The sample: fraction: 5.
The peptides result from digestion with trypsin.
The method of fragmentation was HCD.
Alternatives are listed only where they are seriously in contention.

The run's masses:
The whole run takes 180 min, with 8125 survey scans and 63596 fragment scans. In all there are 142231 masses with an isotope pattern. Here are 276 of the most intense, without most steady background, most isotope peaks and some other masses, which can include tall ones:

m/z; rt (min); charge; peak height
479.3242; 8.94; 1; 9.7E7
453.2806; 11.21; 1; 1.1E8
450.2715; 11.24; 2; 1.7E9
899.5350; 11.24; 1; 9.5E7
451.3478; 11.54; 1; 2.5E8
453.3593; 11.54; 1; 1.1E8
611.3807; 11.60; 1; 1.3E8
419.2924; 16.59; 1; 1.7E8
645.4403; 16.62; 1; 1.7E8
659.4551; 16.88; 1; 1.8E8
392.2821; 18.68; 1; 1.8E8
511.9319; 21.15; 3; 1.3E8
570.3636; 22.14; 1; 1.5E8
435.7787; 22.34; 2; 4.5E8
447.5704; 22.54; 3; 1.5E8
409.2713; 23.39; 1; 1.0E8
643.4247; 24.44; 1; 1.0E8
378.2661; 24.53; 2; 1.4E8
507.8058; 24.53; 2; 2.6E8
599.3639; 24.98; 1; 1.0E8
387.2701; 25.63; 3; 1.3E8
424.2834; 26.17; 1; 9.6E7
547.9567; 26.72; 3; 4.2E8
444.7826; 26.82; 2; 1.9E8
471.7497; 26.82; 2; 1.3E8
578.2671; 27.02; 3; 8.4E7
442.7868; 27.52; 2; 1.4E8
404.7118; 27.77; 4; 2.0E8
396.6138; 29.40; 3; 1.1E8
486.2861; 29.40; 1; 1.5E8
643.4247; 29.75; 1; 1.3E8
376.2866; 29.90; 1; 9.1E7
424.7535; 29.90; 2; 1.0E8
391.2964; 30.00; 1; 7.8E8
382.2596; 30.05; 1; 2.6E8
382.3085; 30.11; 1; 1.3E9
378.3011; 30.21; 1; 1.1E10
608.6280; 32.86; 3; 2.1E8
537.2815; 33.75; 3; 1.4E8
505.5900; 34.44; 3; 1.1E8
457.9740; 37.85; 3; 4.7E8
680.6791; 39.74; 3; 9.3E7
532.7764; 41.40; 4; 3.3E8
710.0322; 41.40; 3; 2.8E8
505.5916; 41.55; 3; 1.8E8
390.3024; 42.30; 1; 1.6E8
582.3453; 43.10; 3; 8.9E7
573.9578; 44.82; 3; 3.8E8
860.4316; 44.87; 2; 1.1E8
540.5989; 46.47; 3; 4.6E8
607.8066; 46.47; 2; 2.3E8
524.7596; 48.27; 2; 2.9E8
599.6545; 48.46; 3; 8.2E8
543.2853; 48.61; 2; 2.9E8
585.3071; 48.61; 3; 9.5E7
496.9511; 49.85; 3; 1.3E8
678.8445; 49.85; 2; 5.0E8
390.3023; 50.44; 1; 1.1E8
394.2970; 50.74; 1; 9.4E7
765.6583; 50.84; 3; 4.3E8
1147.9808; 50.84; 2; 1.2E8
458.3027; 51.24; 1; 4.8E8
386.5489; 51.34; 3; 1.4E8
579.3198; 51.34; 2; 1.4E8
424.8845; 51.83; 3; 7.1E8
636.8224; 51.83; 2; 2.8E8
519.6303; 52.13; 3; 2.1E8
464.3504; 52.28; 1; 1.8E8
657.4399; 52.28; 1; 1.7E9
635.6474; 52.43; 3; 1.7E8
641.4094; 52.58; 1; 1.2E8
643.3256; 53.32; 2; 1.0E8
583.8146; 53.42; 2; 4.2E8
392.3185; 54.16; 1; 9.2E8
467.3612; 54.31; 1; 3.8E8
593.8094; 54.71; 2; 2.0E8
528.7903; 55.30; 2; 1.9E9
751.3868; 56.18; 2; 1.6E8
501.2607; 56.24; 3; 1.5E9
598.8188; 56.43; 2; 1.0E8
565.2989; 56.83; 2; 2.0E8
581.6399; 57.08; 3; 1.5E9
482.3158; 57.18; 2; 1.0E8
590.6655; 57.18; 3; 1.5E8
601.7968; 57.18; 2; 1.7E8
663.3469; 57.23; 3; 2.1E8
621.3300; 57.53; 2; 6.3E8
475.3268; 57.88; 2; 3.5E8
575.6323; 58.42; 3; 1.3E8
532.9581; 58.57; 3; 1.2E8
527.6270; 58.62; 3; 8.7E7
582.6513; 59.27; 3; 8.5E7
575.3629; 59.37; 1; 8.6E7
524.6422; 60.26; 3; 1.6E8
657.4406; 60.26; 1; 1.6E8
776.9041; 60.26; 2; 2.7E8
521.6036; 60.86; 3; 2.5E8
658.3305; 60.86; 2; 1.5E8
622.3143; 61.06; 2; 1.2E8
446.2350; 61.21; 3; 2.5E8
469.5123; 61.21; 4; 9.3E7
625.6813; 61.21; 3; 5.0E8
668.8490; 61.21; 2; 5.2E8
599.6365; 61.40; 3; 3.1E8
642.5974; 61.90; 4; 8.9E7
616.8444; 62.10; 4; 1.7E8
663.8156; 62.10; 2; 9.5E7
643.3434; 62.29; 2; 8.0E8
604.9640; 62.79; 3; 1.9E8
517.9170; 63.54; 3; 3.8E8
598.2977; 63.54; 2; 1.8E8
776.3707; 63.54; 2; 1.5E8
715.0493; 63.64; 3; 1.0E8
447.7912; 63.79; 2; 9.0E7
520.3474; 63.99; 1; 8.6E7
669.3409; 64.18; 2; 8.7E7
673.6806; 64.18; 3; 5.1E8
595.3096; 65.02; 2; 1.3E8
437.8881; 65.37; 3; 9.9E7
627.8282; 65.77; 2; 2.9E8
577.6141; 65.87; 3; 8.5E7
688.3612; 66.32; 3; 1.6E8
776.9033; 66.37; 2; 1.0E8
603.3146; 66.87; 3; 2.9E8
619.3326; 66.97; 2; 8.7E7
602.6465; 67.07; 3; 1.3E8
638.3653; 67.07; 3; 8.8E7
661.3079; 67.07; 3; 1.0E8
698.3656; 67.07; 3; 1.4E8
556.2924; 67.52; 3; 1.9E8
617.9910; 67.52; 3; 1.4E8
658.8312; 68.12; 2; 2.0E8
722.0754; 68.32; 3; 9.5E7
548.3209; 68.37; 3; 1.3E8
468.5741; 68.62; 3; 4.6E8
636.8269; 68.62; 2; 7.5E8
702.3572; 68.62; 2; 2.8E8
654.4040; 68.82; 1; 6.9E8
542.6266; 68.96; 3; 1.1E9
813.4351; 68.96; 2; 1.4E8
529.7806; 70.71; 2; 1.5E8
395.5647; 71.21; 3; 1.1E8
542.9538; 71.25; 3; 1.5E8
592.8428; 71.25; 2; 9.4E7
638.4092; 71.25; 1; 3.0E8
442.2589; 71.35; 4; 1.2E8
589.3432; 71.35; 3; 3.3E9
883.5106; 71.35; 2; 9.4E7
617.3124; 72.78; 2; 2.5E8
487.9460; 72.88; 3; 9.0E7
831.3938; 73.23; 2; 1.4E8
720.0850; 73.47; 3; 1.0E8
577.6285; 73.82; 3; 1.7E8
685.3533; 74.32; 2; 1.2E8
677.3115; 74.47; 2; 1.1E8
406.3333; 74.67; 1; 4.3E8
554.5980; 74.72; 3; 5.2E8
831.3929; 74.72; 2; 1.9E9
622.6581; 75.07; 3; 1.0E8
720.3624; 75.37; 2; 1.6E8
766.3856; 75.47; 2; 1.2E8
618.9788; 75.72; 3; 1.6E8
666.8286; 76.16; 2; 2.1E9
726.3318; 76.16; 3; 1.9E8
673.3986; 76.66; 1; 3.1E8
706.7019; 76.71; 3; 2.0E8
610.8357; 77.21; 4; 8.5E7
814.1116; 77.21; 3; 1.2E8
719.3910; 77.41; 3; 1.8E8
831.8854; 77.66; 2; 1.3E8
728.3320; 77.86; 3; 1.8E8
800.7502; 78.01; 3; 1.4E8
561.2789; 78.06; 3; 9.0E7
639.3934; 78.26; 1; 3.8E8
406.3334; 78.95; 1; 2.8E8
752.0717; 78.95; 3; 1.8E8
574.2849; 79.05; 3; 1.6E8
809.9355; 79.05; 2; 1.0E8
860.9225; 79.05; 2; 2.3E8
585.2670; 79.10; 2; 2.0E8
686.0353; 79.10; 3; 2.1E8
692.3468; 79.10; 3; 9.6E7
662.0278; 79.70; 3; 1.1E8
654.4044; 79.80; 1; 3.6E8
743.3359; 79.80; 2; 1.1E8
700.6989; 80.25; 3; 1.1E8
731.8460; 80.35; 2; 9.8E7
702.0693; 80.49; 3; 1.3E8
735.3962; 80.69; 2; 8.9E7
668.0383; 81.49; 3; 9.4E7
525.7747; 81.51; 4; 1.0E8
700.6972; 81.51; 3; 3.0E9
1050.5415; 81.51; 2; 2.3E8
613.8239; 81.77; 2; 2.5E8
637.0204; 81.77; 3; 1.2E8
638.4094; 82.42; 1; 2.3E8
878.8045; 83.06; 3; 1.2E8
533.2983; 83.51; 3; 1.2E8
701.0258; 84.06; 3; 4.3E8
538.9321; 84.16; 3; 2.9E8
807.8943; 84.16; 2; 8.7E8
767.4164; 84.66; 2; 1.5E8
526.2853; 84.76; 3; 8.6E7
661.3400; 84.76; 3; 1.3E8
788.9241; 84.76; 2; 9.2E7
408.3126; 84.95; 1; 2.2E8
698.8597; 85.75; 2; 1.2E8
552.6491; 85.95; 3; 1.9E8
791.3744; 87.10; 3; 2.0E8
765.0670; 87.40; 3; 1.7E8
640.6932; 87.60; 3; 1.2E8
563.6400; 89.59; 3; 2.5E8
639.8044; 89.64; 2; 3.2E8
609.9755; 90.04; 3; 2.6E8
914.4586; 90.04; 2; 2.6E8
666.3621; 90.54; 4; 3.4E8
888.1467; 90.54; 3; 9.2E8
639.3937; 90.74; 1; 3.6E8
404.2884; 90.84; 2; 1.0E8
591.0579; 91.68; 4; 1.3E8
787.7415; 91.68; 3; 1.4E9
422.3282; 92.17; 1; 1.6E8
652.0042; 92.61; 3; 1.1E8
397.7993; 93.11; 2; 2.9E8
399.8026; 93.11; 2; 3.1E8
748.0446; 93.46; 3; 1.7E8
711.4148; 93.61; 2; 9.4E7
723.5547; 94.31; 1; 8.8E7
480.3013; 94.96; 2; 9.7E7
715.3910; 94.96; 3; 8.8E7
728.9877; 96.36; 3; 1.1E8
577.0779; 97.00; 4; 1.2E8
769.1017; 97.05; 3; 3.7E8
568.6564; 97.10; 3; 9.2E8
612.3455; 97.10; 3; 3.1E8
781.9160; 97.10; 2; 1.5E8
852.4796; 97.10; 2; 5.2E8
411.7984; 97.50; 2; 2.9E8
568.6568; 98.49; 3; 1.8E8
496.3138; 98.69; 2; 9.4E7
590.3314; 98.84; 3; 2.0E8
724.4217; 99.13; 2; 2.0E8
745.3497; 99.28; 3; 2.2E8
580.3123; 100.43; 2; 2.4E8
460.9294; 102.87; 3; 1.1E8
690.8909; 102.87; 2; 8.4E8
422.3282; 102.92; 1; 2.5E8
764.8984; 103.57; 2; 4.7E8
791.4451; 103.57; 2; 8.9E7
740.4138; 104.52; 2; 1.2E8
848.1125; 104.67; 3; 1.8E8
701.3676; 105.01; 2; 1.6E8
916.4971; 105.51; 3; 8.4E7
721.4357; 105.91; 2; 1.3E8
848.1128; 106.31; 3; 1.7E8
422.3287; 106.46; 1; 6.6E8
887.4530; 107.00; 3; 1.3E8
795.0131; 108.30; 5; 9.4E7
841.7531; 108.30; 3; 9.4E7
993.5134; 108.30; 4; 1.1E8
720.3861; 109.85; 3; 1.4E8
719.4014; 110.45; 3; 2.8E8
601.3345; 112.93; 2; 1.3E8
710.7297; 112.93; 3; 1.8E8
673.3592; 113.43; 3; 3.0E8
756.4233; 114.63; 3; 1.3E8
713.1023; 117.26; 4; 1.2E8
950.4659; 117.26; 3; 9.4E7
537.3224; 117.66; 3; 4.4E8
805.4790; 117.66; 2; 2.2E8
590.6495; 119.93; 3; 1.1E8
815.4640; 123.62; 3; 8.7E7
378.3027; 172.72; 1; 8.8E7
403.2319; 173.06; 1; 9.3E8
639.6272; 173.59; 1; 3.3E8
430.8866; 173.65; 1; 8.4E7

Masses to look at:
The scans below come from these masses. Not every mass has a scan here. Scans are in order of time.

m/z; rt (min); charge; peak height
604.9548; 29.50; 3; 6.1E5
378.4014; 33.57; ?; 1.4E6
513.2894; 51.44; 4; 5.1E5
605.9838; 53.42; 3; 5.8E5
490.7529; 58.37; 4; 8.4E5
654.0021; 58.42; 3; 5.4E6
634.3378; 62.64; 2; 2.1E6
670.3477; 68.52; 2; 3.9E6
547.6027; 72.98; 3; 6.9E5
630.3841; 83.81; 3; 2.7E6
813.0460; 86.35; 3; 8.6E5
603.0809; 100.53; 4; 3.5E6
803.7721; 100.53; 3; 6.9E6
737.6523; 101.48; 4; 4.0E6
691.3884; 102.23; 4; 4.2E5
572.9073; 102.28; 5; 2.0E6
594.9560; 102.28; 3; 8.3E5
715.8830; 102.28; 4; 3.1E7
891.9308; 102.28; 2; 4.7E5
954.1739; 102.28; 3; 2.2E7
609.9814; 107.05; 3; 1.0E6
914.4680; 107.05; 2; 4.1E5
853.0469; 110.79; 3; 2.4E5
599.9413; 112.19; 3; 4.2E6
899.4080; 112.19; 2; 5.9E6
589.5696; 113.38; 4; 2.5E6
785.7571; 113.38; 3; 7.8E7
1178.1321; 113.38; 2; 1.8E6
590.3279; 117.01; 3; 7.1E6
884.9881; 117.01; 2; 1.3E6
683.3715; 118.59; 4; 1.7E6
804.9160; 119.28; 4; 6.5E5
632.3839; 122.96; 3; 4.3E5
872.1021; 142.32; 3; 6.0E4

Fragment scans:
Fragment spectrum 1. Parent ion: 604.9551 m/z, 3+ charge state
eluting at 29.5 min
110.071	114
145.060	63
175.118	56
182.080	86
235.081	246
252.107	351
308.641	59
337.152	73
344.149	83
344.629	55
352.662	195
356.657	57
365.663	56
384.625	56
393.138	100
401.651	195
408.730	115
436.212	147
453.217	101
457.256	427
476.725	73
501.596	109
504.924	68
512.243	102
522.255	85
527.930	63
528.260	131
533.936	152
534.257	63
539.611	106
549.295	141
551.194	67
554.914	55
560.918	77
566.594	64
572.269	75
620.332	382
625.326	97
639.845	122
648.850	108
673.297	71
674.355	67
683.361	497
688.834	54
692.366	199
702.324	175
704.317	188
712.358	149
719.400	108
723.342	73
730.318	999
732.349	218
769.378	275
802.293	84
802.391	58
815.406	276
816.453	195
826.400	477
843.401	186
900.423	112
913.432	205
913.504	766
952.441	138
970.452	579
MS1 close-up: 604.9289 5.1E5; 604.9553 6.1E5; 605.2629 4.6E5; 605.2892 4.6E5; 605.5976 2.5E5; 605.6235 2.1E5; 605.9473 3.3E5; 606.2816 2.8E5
Peptide call: unknown

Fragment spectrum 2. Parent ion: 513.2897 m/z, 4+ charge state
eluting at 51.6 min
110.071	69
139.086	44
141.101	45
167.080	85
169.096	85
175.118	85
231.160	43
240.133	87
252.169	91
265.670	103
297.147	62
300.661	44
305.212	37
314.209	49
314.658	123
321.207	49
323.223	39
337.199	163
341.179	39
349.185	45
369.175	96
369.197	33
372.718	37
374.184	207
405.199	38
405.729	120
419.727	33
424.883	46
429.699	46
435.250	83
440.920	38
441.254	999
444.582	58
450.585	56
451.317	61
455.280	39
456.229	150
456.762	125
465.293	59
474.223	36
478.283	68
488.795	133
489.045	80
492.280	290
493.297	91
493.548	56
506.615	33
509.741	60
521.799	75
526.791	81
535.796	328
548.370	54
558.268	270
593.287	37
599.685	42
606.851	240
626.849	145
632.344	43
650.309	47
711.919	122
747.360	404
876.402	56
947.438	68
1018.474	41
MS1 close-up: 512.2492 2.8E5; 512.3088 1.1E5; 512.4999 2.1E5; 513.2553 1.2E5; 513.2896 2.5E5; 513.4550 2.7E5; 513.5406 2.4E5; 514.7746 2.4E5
Peptide call: (tmtpro)-RS(ph)PLPGEPQRPK(tmtpro)
Match confidence: toss-up
What each peak is:
- y1 +K(tmtpro), 451.317
- y2 +P, 548.370
- y5++ +PQR, 465.293
- y8++ +PGE, 606.851
- y10++ +PL, 711.919
- b1++ +(tmtpro)-R, 231.160
- b2++ +S(ph), 314.658
- b4++ +PL, 419.727
- b2-H3PO4++, 265.670
- precursor-H3PO4++++, 488.795
- cleaved tag, 305.212
- precursor-H3PO4++++ iso1, 489.045

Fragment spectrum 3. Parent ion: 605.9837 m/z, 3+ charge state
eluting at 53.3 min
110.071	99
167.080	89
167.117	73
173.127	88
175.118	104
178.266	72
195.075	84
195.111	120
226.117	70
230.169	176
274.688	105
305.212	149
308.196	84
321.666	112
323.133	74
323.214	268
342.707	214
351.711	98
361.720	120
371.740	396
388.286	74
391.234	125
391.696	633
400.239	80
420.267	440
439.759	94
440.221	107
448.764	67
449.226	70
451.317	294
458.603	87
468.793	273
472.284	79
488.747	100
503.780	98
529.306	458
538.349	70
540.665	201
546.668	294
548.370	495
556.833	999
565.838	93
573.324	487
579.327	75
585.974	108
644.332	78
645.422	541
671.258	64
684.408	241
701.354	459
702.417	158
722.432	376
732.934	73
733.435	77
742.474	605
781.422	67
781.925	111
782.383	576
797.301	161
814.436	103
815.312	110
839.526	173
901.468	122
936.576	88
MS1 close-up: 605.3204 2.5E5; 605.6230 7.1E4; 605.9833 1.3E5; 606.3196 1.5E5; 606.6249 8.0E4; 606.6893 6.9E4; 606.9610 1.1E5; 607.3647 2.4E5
Peptide call: (tmtpro)-RT(ph)AS(ph)PPPPPK(tmtpro)
Match confidence: near certain
What each peak is:
- y1 +K(tmtpro), 451.317
- y2 +P, 548.370
- y2++, 274.688
- y3 +P, 645.422
- y3++, 323.214
- y4 +P, 742.474
- y4++, 371.740
- y5 +P, 839.526
- y5++, 420.267
- y6 +P, 936.576
- y6++, 468.793
- b2++ +(tmtpro)-RT(ph), 321.666
- b3-H3PO4++, 308.196
- b4-H3PO4, 782.383
- b4-H3PO4++, 391.696
- b5-H3PO4++, 440.221
- b6-H3PO4++, 488.747
- precursor-H3PO4+++, 573.324
- internal PP-CO, 167.117
- internal PP, 195.111
- cleaved tag, 305.212

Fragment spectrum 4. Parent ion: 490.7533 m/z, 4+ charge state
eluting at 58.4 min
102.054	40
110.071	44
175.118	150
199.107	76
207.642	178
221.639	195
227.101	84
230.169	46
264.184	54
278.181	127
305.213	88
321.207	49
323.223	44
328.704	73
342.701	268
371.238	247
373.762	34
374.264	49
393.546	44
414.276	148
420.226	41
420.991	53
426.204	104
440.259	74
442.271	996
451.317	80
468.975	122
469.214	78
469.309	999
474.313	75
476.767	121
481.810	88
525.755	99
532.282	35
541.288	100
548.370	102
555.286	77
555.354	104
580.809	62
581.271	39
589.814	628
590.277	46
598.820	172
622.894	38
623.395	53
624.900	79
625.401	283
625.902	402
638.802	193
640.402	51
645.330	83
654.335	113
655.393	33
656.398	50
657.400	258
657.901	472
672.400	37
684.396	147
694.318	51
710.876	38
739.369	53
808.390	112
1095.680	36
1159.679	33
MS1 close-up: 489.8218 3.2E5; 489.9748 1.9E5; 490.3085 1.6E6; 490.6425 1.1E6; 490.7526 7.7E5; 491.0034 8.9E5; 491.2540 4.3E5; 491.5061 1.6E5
Peptide call: (tmtpro)-HIEPELAGRDS(ph)PVR
Match confidence: near certain
What each peak is:
- y1 +R, 175.118
- y3 +PV, 371.238
- y8++, 469.214
- y9++ +L, 525.755
- y10++ +E, 590.277
- y11++ +P, 638.802
- y11+++, 426.204
- b1 +(tmtpro)-H, 442.271
- b1++, 221.639
- b2 +I, 555.354
- b2++, 278.181
- b3 +E, 684.396
- b3++, 342.701
- y4-H3PO4, 440.259
- y5-H3PO4, 555.286
- y8-H3PO4++, 420.226
- y9-H3PO4++, 476.767
- y10-H3PO4++, 541.288
- y10-H2O++, 581.271
- y11-H3PO4++, 589.814
- y12-H3PO4++, 654.335
- y12-H2O++, 694.318
- y13-H3PO4++, 710.876
- a1, 414.276
- a3, 656.398
- internal EP-CO, 199.107
- internal EP, 227.101
- immonium E, 102.054
- immonium H, 110.071
- cleaved tag, 305.213

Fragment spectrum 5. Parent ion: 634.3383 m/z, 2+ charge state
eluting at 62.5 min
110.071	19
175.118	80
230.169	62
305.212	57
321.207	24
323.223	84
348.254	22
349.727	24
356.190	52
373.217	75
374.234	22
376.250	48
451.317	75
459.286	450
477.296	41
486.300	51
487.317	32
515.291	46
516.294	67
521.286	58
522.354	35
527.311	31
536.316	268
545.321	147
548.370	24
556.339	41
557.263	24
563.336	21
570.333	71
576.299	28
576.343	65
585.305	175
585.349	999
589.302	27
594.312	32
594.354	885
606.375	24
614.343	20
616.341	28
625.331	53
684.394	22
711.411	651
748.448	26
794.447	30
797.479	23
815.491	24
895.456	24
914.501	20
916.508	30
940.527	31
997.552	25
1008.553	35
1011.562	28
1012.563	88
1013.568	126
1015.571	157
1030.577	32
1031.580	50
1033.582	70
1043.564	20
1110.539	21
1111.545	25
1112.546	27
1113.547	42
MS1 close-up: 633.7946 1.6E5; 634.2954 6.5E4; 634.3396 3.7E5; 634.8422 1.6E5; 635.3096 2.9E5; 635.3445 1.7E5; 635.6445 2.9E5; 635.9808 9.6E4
Peptide call: (tmtpro)-AT(ph)PQLPTR
Match confidence: near certain
What each peak is:
- y1 +R, 175.118
- y3 +PT, 373.217
- y4 +L, 486.300
- y6 +PQ, 711.411
- b1 +(tmtpro)-A, 376.250
- b2 +T(ph), 557.263
- b5 +PQL, 895.456
- y3-NH3, 356.190
- y7-H3PO4, 794.447
- b2-H3PO4, 459.286
- b3-H3PO4, 556.339
- b4-H3PO4, 684.394
- b5-H3PO4, 797.479
- a1, 348.254
- precursor-H3PO4++, 585.349
- precursor-H2O++, 625.331
- cleaved tag, 305.212

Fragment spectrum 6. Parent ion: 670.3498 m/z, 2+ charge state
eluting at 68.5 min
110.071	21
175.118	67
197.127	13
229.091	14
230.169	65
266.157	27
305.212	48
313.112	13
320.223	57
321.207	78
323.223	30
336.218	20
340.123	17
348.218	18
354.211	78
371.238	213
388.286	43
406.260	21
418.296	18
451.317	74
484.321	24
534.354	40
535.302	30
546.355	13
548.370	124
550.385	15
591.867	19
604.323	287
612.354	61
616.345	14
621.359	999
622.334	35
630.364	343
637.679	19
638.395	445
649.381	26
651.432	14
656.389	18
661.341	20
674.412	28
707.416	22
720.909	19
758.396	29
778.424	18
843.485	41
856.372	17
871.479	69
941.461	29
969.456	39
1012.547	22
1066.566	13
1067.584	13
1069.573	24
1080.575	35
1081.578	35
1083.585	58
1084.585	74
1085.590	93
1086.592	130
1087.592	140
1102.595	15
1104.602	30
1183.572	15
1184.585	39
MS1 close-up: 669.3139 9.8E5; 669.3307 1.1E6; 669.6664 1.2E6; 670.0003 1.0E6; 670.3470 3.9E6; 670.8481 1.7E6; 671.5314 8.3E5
Peptide call: (tmtpro)-TES(ph)PGIPVR
Match confidence: near certain
What each peak is:
- y1 +R, 175.118
- y3 +PV, 371.238
- y4 +I, 484.321
- y6 +PG, 638.395
- b1 +(tmtpro)-T, 406.260
- b2 +E, 535.302
- b5 +S(ph)PG, 856.372
- b6 +I, 969.456
- y3-NH3, 354.211
- y7-H3PO4, 707.416
- b3-H3PO4, 604.323
- b5-H3PO4, 758.396
- b6-H3PO4, 871.479
- a6, 941.461
- precursor-H3PO4++, 621.359
- precursor-H2O++, 661.341
- internal PV, 197.127
- cleaved tag, 305.212

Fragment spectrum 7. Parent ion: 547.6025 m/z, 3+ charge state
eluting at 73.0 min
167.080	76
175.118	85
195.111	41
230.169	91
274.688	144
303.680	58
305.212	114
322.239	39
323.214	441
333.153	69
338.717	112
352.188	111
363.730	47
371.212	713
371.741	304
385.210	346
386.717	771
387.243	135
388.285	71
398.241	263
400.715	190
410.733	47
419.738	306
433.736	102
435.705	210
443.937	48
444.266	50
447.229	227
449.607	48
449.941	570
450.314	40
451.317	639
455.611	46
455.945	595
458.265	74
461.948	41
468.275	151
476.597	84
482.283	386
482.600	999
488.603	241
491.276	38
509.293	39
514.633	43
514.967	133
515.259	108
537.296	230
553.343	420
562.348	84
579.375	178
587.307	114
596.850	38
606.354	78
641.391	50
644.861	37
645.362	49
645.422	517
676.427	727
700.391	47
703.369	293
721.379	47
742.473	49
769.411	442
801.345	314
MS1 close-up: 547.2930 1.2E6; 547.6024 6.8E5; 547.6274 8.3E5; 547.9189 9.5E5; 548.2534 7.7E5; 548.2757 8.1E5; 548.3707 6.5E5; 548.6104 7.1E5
Peptide call: (tmtpro)-YS(ph)PS(ph)PPPK(tmtpro)
Match confidence: near certain
What each peak is:
- y1 +K(tmtpro), 451.317
- y2++ +P, 274.688
- y3 +P, 645.422
- y3++, 323.214
- y4 +P, 742.473
- y4++, 371.741
- b1 +(tmtpro)-Y, 468.275
- b2-H3PO4, 537.296
- b4-H3PO4, 801.345
- cleaved tag, 305.212

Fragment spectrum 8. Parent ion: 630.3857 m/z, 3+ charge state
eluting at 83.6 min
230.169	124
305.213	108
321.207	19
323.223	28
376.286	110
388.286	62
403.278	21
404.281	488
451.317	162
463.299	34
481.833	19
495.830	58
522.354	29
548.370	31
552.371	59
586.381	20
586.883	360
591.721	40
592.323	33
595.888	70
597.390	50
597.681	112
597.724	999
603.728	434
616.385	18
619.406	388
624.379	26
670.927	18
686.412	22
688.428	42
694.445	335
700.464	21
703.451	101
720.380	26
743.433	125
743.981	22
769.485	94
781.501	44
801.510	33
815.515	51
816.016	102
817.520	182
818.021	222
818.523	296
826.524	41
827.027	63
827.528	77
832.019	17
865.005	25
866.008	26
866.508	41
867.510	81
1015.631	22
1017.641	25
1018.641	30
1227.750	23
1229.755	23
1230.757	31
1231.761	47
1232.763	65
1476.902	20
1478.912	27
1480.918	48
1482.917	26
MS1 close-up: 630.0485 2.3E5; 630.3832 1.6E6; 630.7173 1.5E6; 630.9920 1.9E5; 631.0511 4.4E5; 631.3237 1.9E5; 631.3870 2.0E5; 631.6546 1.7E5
Peptide call: (tmtpro)-VPGK(tmtpro)LS(ph)PAK(tmtpro)
Match confidence: near certain
What each peak is:
- y1 +K(tmtpro), 451.317
- y2 +A, 522.354
- y3 +P, 619.406
- y8++, 743.433
- b1 +(tmtpro)-V, 404.281
- b4++ +PGK(tmtpro), 495.830
- b5++ +L, 552.371
- y4-H3PO4, 688.428
- y5-H3PO4, 801.510
- y8-H3PO4++, 694.445
- b6-H3PO4++, 586.883
- b8-H3PO4++, 670.927
- a1, 376.286
- precursor-H3PO4+++, 597.724
- precursor-H2O+++, 624.379
- internal PGK(tmtpro)L, 700.464
- cleaved tag, 305.213

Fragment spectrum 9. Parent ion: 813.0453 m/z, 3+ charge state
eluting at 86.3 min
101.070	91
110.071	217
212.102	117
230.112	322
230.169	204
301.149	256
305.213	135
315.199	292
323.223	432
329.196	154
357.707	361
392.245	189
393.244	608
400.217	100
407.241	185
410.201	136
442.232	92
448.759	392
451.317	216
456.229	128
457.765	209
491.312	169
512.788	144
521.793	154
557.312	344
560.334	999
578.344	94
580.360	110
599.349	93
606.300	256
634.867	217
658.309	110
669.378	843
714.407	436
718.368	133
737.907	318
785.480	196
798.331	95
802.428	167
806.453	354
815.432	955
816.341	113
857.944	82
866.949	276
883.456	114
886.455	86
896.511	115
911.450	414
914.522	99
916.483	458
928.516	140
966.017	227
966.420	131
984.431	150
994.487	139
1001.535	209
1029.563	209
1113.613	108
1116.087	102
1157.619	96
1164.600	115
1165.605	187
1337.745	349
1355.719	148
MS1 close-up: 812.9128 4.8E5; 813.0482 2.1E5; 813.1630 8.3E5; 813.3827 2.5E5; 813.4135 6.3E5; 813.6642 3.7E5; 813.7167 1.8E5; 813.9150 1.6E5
Peptide call: (tmtpro)-STS(ph)SS(ph)PAPTQTLPNSITQR
Match confidence: long shot
Could also be: (tmtpro)-STSS(ph)S(ph)PAPTQTLPNSITQR, long shot; (tmtpro)-ST(ph)SSS(ph)PAPTQTLPNSITQR, long shot; (tmtpro)-STS(ph)S(ph)SPAPTQTLPNSITQR, long shot
Same sequence; the site is what is uncertain.
What each peak is for the first candidate:
- y7, 815.432
- y8 +L, 928.516
- y9 +T, 1029.563
- y10 +Q, 1157.619
- y12 +PT, 1355.719
- b1 +(tmtpro)-S, 392.245
- b5-H3PO4, 816.341
- b7-H3PO4, 984.431
- immonium Q, 101.070
- cleaved tag, 305.213

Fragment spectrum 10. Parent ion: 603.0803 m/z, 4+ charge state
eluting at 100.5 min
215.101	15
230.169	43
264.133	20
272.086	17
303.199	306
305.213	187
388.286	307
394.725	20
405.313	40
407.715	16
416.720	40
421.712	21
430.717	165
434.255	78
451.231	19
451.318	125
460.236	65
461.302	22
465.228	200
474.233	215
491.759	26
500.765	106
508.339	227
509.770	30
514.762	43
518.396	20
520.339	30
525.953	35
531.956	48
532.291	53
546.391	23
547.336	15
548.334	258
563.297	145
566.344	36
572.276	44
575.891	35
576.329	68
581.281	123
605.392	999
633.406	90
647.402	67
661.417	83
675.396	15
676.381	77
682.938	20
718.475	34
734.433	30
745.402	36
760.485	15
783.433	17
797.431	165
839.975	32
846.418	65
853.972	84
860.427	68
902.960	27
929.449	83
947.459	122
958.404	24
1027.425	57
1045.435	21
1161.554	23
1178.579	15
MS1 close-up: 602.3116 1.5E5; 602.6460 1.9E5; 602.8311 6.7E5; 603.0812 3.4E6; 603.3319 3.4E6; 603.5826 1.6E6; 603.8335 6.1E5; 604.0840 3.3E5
Peptide call: (tmtpro)-EELS(ph)DSVDK(tmtpro)LPGK(tmtpro)
Match confidence: near certain
What each peak is:
- y1 +K(tmtpro), 451.318
- y2 +G, 508.339
- y3 +P, 605.392
- y3++, 303.199
- y4 +L, 718.475
- y5++ +K(tmtpro), 575.891
- y6++ +D, 633.406
- y7++ +V, 682.938
- b1 +(tmtpro)-E, 434.255
- b2 +E, 563.297
- b3 +L, 676.381
- b5 +S(ph)D, 958.404
- b6 +S, 1045.435
- b9++ +VDK(tmtpro), 846.418
- b10++ +L, 902.960
- b4-H3PO4, 745.402
- b5-H3PO4, 860.427
- b6-H3PO4, 947.459
- b6-H2O, 1027.425
- b8-H3PO4, 1161.554
- b9-H3PO4++, 797.431
- b10-H3PO4++, 853.972
- internal VD, 215.101
- internal K(tmtpro)L-CO, 518.396
- internal DK(tmtpro)-CO, 520.339
- internal K(tmtpro)L, 546.391
- internal DK(tmtpro), 548.334
- internal VDK(tmtpro), 647.402
- internal DK(tmtpro)L, 661.417
- internal SVDK(tmtpro), 734.433
- internal VDK(tmtpro)L, 760.485
- cleaved tag, 305.213

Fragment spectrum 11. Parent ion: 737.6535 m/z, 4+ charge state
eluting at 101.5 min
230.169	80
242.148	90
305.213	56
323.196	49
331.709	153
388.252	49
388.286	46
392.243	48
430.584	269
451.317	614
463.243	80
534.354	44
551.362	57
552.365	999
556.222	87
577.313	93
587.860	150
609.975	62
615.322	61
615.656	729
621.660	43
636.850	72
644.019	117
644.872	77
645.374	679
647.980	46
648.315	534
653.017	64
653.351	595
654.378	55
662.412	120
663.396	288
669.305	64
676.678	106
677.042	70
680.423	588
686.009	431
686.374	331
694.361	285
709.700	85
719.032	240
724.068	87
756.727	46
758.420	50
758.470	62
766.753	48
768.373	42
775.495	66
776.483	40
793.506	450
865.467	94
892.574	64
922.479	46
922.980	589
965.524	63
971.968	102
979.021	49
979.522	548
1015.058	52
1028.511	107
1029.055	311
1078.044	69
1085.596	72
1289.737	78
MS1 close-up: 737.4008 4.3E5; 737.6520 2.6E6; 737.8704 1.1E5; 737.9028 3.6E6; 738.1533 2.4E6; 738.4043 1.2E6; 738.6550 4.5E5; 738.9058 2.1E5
Peptide call: (tmtpro)-S(ph)RPK(tmtpro)DDPEVDDLVLQTK(tmtpro)
Match confidence: likely
What each peak is:
- y1 +K(tmtpro), 451.317
- y2 +T, 552.365
- y3 +Q, 680.423
- y4 +L, 793.506
- y5 +V, 892.574
- b5++, 636.850
- b6++ +D, 694.361
- b6+++, 463.243
- b10+++, 609.975
- b11++ +D, 971.968
- b11+++, 648.315
- b12++ +L, 1028.511
- b12+++, 686.009
- b13++ +V, 1078.044
- b13+++, 719.032
- b14+++ +L, 756.727
- y2-H2O, 534.354
- y3-H2O, 662.412
- y3-NH3, 663.396
- y3-H2O++, 331.709
- y4-H2O, 775.495
- y4-NH3, 776.483
- y4-H2O++, 388.252
- b5-H3PO4++, 587.860
- b6-H3PO4, 1289.737
- b6-H3PO4++, 645.374
- b8-H3PO4++, 758.420
- b10-H3PO4++, 865.467
- b11-H3PO4++, 922.980
- b12-H3PO4++, 979.522
- b13-H3PO4++, 1029.055
- b14-H3PO4++, 1085.596
- internal LQ, 242.148
- internal PEVDD, 556.222
- internal PEVDDL, 669.305
- cleaved tag, 305.213

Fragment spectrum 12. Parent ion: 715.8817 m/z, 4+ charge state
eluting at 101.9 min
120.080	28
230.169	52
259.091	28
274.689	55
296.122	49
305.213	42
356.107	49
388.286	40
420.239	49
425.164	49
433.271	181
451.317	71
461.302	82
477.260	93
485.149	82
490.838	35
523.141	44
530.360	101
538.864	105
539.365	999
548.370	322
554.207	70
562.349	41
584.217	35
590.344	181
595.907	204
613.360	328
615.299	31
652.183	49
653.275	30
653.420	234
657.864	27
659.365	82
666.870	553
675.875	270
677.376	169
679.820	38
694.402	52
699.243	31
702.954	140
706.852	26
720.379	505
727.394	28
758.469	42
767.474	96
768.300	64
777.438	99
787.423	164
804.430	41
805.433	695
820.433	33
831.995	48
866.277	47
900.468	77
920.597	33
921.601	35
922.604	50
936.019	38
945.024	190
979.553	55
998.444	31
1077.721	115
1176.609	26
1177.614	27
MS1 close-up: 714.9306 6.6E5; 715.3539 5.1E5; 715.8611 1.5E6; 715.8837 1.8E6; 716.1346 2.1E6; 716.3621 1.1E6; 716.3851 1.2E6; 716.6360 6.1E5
Peptide call: (tmtpro)-N(deam)GLS(ph)QPSEEEVDIPK(tmtpro)PK(tmtpro)
Match confidence: very likely
What each peak is:
- y1 +K(tmtpro), 451.317
- y2 +P, 548.370
- y2++, 274.689
- y3++ +K(tmtpro), 490.838
- y4 +P, 1077.721
- y4++, 539.365
- y5++ +I, 595.907
- y6++ +D, 653.420
- y7++ +V, 702.954
- y8++ +E, 767.474
- y9++ +E, 831.995
- b1 +(tmtpro)-N(deam), 420.239
- b2 +G, 477.260
- b3 +L, 590.344
- y2-H2O, 530.360
- y8-H2O++, 758.469
- y12-H2O++, 979.553
- b5-H3PO4, 787.423
- a3, 562.349
- cleaved tag, 305.213

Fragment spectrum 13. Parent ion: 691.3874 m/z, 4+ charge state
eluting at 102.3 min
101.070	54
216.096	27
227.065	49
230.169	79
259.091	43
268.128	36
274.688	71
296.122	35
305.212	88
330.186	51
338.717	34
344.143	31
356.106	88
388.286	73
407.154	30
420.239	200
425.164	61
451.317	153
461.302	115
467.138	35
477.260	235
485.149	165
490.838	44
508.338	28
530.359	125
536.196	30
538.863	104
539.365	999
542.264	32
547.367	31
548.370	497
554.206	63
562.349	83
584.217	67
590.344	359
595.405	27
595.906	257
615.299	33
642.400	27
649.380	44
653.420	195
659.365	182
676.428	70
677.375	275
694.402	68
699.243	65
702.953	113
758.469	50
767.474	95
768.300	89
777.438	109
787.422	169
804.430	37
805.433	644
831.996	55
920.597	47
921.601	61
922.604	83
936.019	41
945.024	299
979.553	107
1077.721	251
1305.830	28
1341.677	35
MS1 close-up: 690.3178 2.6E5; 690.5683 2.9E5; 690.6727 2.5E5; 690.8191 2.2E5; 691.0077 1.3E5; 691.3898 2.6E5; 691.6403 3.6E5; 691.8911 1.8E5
Relative to scan 12, the neutral mass is about 97.98 Da lighter. Recurring here: scan 12's y3++, y4, y4++, y5++, y6++, y7++, y8++ and y9++.
Peptide call: (tmtpro)-N(-nh3)GLSQPSEEEVDIPK(tmtpro)PK(tmtpro)
Match confidence: likely
What each peak is:
- y1 +K(tmtpro), 451.317
- y2 +P, 548.370
- y2++, 274.688
- y3++ +K(tmtpro), 490.838
- y4 +P, 1077.721
- y4++, 539.365
- y5++ +I, 595.906
- y6 +D, 1305.830
- y6++, 653.420
- y7++ +V, 702.953
- y8++ +E, 767.474
- y9++ +E, 831.996
- b4, 659.365
- b5 +Q, 787.422
- y2-H2O, 530.359
- y8-H2O++, 758.469
- y12-H2O++, 979.553
- internal SQ, 216.096
- internal EE, 259.091
- internal EVD, 344.143
- immonium Q, 101.070
- cleaved tag, 305.212

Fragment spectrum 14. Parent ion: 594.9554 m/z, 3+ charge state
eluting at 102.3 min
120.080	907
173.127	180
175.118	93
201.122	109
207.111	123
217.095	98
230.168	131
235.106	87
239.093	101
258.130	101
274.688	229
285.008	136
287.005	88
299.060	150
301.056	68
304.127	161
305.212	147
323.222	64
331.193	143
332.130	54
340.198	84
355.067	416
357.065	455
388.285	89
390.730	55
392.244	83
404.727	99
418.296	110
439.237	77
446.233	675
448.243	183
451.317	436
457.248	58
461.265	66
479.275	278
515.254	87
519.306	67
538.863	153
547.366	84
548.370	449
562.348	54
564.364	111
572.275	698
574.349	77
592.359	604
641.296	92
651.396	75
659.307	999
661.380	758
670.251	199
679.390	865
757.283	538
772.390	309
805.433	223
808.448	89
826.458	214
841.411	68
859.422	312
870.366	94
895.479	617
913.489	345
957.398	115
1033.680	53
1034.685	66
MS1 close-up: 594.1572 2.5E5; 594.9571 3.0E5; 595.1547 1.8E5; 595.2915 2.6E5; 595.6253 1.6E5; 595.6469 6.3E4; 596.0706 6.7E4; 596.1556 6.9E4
Peptide call: (tmtpro)-SSLSFSLSGS(ph)PSSR
Match confidence: near certain
What each peak is:
- y1 +R, 175.118
- y4 +PSS, 446.233
- y6 +GS(ph), 670.251
- y7 +S, 757.283
- y8 +L, 870.366
- y9 +S, 957.398
- b1 +(tmtpro)-S, 392.244
- b2 +S, 479.275
- b3 +L, 592.359
- b4 +S, 679.390
- b5 +F, 826.458
- b6 +S, 913.489
- y5-H3PO4, 515.254
- y5-H3PO4++, 258.130
- y6-H3PO4, 572.275
- y7-H3PO4, 659.307
- y8-H3PO4, 772.390
- y9-H3PO4, 859.422
- b2-H2O, 461.265
- b3-H2O, 574.349
- b4-H2O, 661.380
- b5-H2O, 808.448
- b6-H2O, 895.479
- a3, 564.364
- a4, 651.396
- internal SL-CO, 173.127
- internal SL, 201.122
- internal SF-CO, 207.111
- internal SF-H2O, 217.095
- internal SF, 235.106
- immonium F, 120.080
- cleaved tag, 305.212

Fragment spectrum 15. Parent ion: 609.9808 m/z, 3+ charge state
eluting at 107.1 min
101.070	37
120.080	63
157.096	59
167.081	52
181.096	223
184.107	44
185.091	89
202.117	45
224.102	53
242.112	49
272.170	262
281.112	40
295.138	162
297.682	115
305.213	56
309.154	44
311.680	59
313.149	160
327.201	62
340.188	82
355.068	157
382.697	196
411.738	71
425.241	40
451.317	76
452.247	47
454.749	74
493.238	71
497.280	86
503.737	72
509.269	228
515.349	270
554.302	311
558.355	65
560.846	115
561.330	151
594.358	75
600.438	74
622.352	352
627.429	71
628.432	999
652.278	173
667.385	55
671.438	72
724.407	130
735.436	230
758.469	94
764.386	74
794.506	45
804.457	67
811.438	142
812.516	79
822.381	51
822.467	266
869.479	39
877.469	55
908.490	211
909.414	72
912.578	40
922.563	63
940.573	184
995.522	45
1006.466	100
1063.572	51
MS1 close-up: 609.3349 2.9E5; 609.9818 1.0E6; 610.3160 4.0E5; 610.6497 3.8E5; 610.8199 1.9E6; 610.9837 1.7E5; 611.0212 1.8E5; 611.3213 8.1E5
Peptide call: (tmtpro)-M(ox)GLLSPSGIGGVS(ph)PR
Match confidence: very likely
What each peak is:
- y2 +PR, 272.170
- y6, 652.278
- y8 +GI, 822.381
- y9 +S, 909.414
- y10 +P, 1006.466
- y10++, 503.737
- b1 +(tmtpro)-M(ox), 452.247
- b2 +G, 509.269
- b3 +L, 622.352
- b4 +L, 735.436
- b5 +S, 822.467
- b8 +PSG, 1063.572
- y5-H3PO4, 497.280
- y6-H3PO4, 554.302
- y7-H3PO4, 667.385
- y8-H3PO4, 724.407
- y9-H3PO4, 811.438
- y10-H3PO4, 908.490
- y10-H3PO4++, 454.749
- y11-H3PO4, 995.522
- b3-CH4SO, 558.355
- b4-CH4SO, 671.438
- b5-CH4SO, 758.469
- b5-H2O, 804.457
- a3, 594.358
- internal GV, 157.096
- internal SP-H2O, 167.081
- internal SP, 185.091
- internal PSG-H2O, 224.102
- internal PSG, 242.112
- internal IGGV, 327.201
- cleaved tag, 305.213

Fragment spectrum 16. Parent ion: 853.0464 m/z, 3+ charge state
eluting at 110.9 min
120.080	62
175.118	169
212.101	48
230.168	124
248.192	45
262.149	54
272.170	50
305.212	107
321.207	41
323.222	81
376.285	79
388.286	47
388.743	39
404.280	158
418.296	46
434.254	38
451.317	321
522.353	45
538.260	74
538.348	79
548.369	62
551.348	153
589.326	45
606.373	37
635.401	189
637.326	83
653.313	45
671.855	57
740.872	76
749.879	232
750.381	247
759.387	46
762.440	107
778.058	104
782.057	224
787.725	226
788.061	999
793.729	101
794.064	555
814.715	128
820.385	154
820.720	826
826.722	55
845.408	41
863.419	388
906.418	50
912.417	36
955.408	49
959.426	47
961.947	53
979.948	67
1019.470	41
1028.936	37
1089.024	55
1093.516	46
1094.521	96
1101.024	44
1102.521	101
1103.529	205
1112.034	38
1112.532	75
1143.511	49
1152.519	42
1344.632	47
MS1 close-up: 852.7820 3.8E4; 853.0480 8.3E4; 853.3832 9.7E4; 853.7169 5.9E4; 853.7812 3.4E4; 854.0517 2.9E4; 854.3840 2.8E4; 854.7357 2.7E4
Peptide call: (tmtpro)-VFPNPES(ph)ERSS(ph)PEVSFER
Match confidence: likely
Could also be: (tmtpro)-VFPNPES(ph)ERS(ph)SPEVSFER, long shot
Same sequence; the site is what is uncertain.
What each peak is for the first candidate:
- y1 +R, 175.118
- y4 +SFE, 538.260
- y5 +V, 637.326
- y7 +PE, 863.419
- b1 +(tmtpro)-V, 404.280
- b2 +F, 551.348
- b4 +PN, 762.440
- y7-H2O, 845.408
- y9-H3PO4, 1019.470
- b9-H3PO4++, 671.855
- a1, 376.285
- precursor-H3PO4+++, 820.385
- immonium F, 120.080
- cleaved tag, 305.212

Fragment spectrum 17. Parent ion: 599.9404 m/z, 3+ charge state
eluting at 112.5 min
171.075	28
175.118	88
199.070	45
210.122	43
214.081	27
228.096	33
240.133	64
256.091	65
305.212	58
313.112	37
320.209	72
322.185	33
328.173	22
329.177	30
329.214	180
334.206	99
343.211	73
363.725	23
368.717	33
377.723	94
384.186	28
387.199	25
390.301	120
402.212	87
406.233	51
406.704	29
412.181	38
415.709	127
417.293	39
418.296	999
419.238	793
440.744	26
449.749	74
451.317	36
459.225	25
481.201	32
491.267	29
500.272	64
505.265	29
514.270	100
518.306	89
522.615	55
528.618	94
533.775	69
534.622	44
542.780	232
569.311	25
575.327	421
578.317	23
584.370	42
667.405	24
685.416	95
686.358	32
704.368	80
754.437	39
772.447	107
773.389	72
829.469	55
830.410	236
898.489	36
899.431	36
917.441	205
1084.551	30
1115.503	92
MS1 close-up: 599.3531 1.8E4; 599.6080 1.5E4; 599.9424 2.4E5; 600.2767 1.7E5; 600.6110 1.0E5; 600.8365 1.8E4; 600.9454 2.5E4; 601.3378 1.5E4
Peptide call: (tmtpro)-LPS(ph)TSGS(ph)EGVPFR
Match confidence: very likely
Could also be: (tmtpro)-LPST(ph)SGS(ph)EGVPFR, long shot
Same sequence; the site is what is uncertain.
What each peak is for the first candidate:
- y1 +R, 175.118
- y2 +F, 322.185
- y3 +P, 419.238
- y3++, 210.122
- y4 +V, 518.306
- y5 +G, 575.327
- y6 +E, 704.368
- b1 +(tmtpro)-L, 418.296
- y3-NH3, 402.212
- y6-H2O, 686.358
- y7-H3PO4, 773.389
- y7-H3PO4++, 387.199
- y8-H3PO4, 830.410
- y8-H3PO4++, 415.709
- y9-H3PO4, 917.441
- y9-H3PO4++, 459.225
- b3-H3PO4, 584.370
- b4-H3PO4, 685.416
- b5-H3PO4, 772.447
- b6-H3PO4, 829.469
- a1, 390.301
- cleaved tag, 305.212

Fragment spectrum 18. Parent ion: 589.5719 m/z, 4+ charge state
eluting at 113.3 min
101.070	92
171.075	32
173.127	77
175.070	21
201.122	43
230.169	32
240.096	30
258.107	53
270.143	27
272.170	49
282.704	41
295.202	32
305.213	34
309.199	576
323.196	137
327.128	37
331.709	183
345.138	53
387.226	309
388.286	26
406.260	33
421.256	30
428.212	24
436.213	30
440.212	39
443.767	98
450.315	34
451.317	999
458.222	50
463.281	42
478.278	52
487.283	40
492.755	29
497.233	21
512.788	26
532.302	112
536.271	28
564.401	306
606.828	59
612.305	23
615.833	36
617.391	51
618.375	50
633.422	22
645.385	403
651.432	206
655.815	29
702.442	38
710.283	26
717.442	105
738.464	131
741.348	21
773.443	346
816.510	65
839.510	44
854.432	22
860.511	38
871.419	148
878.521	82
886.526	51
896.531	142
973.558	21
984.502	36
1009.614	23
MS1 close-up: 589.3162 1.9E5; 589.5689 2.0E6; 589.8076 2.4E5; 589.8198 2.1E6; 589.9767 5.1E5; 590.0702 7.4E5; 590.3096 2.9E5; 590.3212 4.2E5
Peptide call: (tmtpro)-TGS(ph)LQLSSTSIGTSSLK(tmtpro)
Match confidence: near certain
What each peak is:
- y1 +K(tmtpro), 451.317
- y2 +L, 564.401
- y2++, 282.704
- y3 +S, 651.432
- y4 +S, 738.464
- y5 +T, 839.510
- y6 +G, 896.531
- y7 +I, 1009.614
- b1 +(tmtpro)-T, 406.260
- b2 +G, 463.281
- b5 +S(ph)LQ, 871.419
- b6 +L, 984.502
- y3-H2O, 633.422
- y6-H2O, 878.521
- b3-H3PO4, 532.302
- b4-H3PO4, 645.385
- b5-H3PO4, 773.443
- b6-H3PO4, 886.526
- b7-H3PO4, 973.558
- internal LS-CO, 173.127
- internal SS, 175.070
- internal LS, 201.122
- immonium Q, 101.070
- cleaved tag, 305.213

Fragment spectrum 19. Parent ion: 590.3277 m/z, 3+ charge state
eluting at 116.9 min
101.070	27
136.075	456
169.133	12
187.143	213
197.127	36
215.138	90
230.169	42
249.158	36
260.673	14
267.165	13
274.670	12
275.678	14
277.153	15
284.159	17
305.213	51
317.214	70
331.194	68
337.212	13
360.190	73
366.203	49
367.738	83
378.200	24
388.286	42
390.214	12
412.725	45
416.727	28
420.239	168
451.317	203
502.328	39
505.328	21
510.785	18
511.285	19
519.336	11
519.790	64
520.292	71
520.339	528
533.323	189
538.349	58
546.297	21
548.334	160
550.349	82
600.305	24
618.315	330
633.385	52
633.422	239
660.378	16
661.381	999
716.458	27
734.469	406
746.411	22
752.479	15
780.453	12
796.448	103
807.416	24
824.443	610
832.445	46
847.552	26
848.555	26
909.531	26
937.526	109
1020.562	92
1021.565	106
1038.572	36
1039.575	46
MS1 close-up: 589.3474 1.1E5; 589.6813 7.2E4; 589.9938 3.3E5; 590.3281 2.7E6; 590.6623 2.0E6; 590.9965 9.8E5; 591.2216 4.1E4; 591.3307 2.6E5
Peptide call: (tmtpro)-DLQYITIS(ph)K(tmtpro)
Match confidence: near certain
What each peak is:
- y1 +K(tmtpro), 451.317
- y2 +S(ph), 618.315
- y3++ +I, 366.203
- y4 +T, 832.445
- y4++, 416.727
- b1 +(tmtpro)-D, 420.239
- b2 +L, 533.323
- b3 +Q, 661.381
- b4 +Y, 824.443
- b5 +I, 937.526
- b6 +T, 1038.572
- y2-H3PO4, 520.339
- y2-H2O, 600.305
- y2-H3PO4++, 260.673
- y3-H3PO4, 633.422
- y3-H3PO4++, 317.214
- y4-H3PO4, 734.469
- y4-H3PO4++, 367.738
- y5-H3PO4, 847.552
- b4-NH3, 807.416
- b6-H2O, 1020.562
- a2, 505.328
- a3, 633.385
- a4, 796.448
- a5, 909.531
- internal IT-CO, 187.143
- internal IT-H2O, 197.127
- internal IT, 215.138
- internal YI-CO, 249.158
- internal YI, 277.153
- internal YIT-H2O, 360.190
- internal YIT, 378.200
- immonium Q, 101.070
- immonium Y, 136.075
- cleaved tag, 305.213
- y5-H3PO4 iso1, 848.555
- b6-H2O iso1, 1021.565
- b6 iso1, 1039.575

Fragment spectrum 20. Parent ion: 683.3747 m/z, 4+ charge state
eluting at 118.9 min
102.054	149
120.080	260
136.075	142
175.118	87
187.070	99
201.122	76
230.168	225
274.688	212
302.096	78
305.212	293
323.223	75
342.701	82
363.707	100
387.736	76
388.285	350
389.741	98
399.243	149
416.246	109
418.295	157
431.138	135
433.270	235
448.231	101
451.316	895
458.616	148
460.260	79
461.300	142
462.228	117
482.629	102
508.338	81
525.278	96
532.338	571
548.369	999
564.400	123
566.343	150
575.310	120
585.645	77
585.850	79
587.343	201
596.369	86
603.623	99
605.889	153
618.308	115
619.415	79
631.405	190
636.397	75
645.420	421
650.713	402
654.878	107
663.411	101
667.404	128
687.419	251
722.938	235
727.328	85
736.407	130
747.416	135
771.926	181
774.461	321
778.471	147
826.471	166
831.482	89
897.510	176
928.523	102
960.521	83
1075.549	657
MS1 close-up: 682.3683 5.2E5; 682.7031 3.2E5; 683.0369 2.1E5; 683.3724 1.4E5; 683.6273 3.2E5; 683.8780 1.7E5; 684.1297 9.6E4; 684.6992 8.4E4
Peptide call: (tmtpro)-QVLEGEDIAYK(tmtpro)FT(ph)PK(tmtpro)
Match confidence: near certain
What each peak is:
- y1 +K(tmtpro), 451.316
- y2 +P, 548.369
- y2++, 274.688
- y5++ +K(tmtpro)FT(ph), 654.878
- y6++ +Y, 736.407
- y7++ +A, 771.926
- y14++++, 575.310
- b1 +(tmtpro)-Q, 433.270
- b2 +V, 532.338
- b3 +L, 645.420
- b4 +E, 774.461
- b5 +G, 831.482
- b6 +E, 960.521
- b7 +D, 1075.549
- y3-H3PO4, 631.405
- y4-H3PO4, 778.471
- y4-H3PO4++, 389.741
- y5-H3PO4++, 605.889
- y6-H3PO4++, 687.419
- y7-H3PO4++, 722.938
- internal EG, 187.070
- internal GED, 302.096
- internal EGED, 431.138
- internal YK(tmtpro), 596.369
- internal AYK(tmtpro), 667.404
- immonium E, 102.054
- immonium F, 120.080
- immonium Y, 136.075
- cleaved tag, 305.212

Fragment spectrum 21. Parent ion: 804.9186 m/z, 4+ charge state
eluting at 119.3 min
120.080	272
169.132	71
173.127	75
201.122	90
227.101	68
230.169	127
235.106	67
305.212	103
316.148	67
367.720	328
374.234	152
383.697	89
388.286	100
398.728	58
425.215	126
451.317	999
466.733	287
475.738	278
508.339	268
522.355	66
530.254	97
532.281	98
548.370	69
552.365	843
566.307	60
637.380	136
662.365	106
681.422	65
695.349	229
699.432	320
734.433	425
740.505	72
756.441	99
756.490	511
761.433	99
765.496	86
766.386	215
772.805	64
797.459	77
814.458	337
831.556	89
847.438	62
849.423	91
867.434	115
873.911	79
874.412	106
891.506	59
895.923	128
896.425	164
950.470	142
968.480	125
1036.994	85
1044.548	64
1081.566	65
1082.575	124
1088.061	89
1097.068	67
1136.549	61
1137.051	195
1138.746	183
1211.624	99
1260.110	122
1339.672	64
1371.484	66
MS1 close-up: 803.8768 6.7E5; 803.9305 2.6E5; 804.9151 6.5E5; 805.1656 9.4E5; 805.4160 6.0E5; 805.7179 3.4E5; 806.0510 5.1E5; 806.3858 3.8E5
Peptide call: (tmtpro)-SSSEATTLSTS(ph)PTRPTTLSLDFTK(tmtpro)
Match confidence: toss-up
Could also be: (tmtpro)-SSSEATTLS(ph)TSPTRPTTLSLDFTK(tmtpro), long shot; (tmtpro)-SSSEATTLST(ph)SPTRPTTLSLDFTK(tmtpro), long shot; (tmtpro)-SSSEATTLSTSPT(ph)RPTTLSLDFTK(tmtpro), long shot
Same sequence; the site is what is uncertain.
What each peak is for the first candidate:
- y1 +K(tmtpro), 451.317
- y2 +T, 552.365
- y3 +F, 699.432
- y4 +D, 814.458
- b3 +(tmtpro)-SSS, 566.307
- b4 +E, 695.349
- b5 +A, 766.386
- b6 +T, 867.434
- b7 +T, 968.480
- b8 +L, 1081.566
- b14++, 895.923
- y3-H2O, 681.422
- y4-H2O++, 398.728
- b6-H2O, 849.423
- b7-H2O, 950.470
- b19-H2O++, 1136.549
- b19-NH3++, 1137.051
- internal LS-CO, 173.127
- internal LS, 201.122
- internal SLD, 316.148
- immonium F, 120.080
- cleaved tag, 305.212
- b14++ iso1, 896.425

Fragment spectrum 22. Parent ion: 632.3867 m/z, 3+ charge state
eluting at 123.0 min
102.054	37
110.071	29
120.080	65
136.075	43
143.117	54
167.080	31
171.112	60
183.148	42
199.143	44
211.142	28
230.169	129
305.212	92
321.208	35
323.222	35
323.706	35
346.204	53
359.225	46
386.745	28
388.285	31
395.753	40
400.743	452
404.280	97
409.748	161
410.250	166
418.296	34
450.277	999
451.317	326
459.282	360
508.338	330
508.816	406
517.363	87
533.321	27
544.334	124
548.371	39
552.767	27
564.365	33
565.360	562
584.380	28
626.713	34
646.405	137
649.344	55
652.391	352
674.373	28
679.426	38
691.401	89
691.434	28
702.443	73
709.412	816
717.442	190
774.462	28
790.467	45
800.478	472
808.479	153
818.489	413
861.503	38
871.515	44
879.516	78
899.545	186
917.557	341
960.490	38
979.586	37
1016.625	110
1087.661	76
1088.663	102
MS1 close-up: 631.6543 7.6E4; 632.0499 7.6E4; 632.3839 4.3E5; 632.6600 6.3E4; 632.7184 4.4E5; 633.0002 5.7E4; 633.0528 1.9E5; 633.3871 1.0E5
Peptide call: (tmtpro)-VLQ(deam)ATVVAVGSGGK(tmtpro)
Match confidence: near certain
What each peak is:
- y1 +K(tmtpro), 451.317
- y2 +G, 508.338
- y3 +G, 565.360
- y4 +S, 652.391
- y5 +G, 709.412
- y6 +V, 808.479
- y7 +A, 879.516
- b1 +(tmtpro)-V, 404.280
- b2 +L, 517.363
- b3 +Q(deam), 646.405
- b4 +A, 717.442
- b5 +T, 818.489
- b6 +V, 917.557
- b7 +V, 1016.625
- b8 +A, 1087.661
- y5-H2O, 691.401
- y5-H2O++, 346.204
- y6-H2O, 790.467
- y7-H2O, 861.503
- b5-H2O, 800.478
- b6-H2O, 899.545
- precursor-NH3+++, 626.713
- internal VA-CO, 143.117
- internal VA, 171.112
- internal VV, 199.143
- cleaved tag, 305.212
- b8 iso1, 1088.663

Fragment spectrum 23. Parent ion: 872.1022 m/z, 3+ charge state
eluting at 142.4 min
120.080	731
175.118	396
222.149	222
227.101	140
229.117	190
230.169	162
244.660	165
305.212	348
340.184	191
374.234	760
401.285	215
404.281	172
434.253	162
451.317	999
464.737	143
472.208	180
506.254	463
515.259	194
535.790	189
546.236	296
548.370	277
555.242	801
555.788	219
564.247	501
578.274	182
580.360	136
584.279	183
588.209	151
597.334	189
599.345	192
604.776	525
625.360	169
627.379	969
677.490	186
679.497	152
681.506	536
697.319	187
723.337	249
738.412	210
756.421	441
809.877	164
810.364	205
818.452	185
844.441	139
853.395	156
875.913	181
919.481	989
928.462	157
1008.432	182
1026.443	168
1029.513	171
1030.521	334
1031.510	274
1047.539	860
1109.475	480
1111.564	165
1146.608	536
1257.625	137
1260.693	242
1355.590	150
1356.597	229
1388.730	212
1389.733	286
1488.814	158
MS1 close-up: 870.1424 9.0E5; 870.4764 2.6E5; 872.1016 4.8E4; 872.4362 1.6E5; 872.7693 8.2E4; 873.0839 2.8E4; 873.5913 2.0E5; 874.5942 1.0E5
Peptide call: (tmtpro)-S(ph)PPGSSETVELVQYEPELLR
Match confidence: near certain
What each peak is:
- y1 +R, 175.118
- y3 +LL, 401.285
- y5 +PE, 627.379
- y6 +E, 756.421
- y7 +Y, 919.481
- y8 +Q, 1047.539
- y9 +V, 1146.608
- y11 +EL, 1388.730
- b1 +(tmtpro)-S(ph), 472.208
- b4 +PPG, 723.337
- b5 +S, 810.364
- b7 +SE, 1026.443
- b10 +TVE, 1355.590
- y6-H2O, 738.412
- y8-NH3, 1030.521
- b4-H3PO4, 625.360
- b7-H3PO4, 928.462
- b7-H2O, 1008.432
- b8-H3PO4, 1029.513
- b8-H2O, 1109.475
- b10-H3PO4, 1257.625
- internal PEL, 340.184
- cleaved tag, 305.212
- b10 iso1, 1356.597
- y11 iso1, 1389.733

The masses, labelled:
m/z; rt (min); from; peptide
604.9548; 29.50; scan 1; unlabelled
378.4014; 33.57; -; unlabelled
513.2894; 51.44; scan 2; (tmtpro)-RS(ph)PLPGEPQRPK(tmtpro) (uncertain)
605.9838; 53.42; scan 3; (tmtpro)-RT(ph)AS(ph)PPPPPK(tmtpro)
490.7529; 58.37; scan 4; (tmtpro)-HIEPELAGRDS(ph)PVR
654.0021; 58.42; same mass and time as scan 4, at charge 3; (tmtpro)-HIEPELAGRDS(ph)PVR
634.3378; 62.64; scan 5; (tmtpro)-AT(ph)PQLPTR
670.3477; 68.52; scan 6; (tmtpro)-TES(ph)PGIPVR
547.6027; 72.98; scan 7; (tmtpro)-YS(ph)PS(ph)PPPK(tmtpro)
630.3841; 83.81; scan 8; (tmtpro)-VPGK(tmtpro)LS(ph)PAK(tmtpro)
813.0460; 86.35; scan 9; (tmtpro)-STS(ph)SS(ph)PAPTQTLPNSITQR (only a guess)
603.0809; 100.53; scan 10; (tmtpro)-EELS(ph)DSVDK(tmtpro)LPGK(tmtpro)
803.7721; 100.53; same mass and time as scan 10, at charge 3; (tmtpro)-EELS(ph)DSVDK(tmtpro)LPGK(tmtpro)
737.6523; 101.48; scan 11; (tmtpro)-S(ph)RPK(tmtpro)DDPEVDDLVLQTK(tmtpro) (uncertain)
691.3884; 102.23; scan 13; (tmtpro)-N(-nh3)GLSQPSEEEVDIPK(tmtpro)PK(tmtpro) (uncertain)
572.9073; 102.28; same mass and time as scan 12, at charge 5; (tmtpro)-N(deam)GLS(ph)QPSEEEVDIPK(tmtpro)PK(tmtpro)
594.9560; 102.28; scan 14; (tmtpro)-SSLSFSLSGS(ph)PSSR
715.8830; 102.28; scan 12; (tmtpro)-N(deam)GLS(ph)QPSEEEVDIPK(tmtpro)PK(tmtpro)
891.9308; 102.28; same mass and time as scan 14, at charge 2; (tmtpro)-SSLSFSLSGS(ph)PSSR
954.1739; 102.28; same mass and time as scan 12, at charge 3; (tmtpro)-N(deam)GLS(ph)QPSEEEVDIPK(tmtpro)PK(tmtpro)
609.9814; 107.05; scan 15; (tmtpro)-M(ox)GLLSPSGIGGVS(ph)PR
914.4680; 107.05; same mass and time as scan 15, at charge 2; (tmtpro)-M(ox)GLLSPSGIGGVS(ph)PR
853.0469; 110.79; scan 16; (tmtpro)-VFPNPES(ph)ERSS(ph)PEVSFER (site uncertain)
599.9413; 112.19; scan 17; (tmtpro)-LPS(ph)TSGS(ph)EGVPFR (site uncertain)
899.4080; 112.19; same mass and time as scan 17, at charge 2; (tmtpro)-LPS(ph)TSGS(ph)EGVPFR (site uncertain)
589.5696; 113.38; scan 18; (tmtpro)-TGS(ph)LQLSSTSIGTSSLK(tmtpro)
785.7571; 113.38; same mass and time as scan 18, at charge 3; (tmtpro)-TGS(ph)LQLSSTSIGTSSLK(tmtpro)
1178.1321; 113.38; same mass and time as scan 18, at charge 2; (tmtpro)-TGS(ph)LQLSSTSIGTSSLK(tmtpro)
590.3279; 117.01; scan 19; (tmtpro)-DLQYITIS(ph)K(tmtpro)
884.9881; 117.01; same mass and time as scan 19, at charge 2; (tmtpro)-DLQYITIS(ph)K(tmtpro)
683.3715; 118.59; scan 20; (tmtpro)-QVLEGEDIAYK(tmtpro)FT(ph)PK(tmtpro)
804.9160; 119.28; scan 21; (tmtpro)-SSSEATTLSTS(ph)PTRPTTLSLDFTK(tmtpro) (uncertain)
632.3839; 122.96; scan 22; (tmtpro)-VLQ(deam)ATVVAVGSGGK(tmtpro)
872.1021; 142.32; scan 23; (tmtpro)-S(ph)PPGSSETVELVQYEPELLR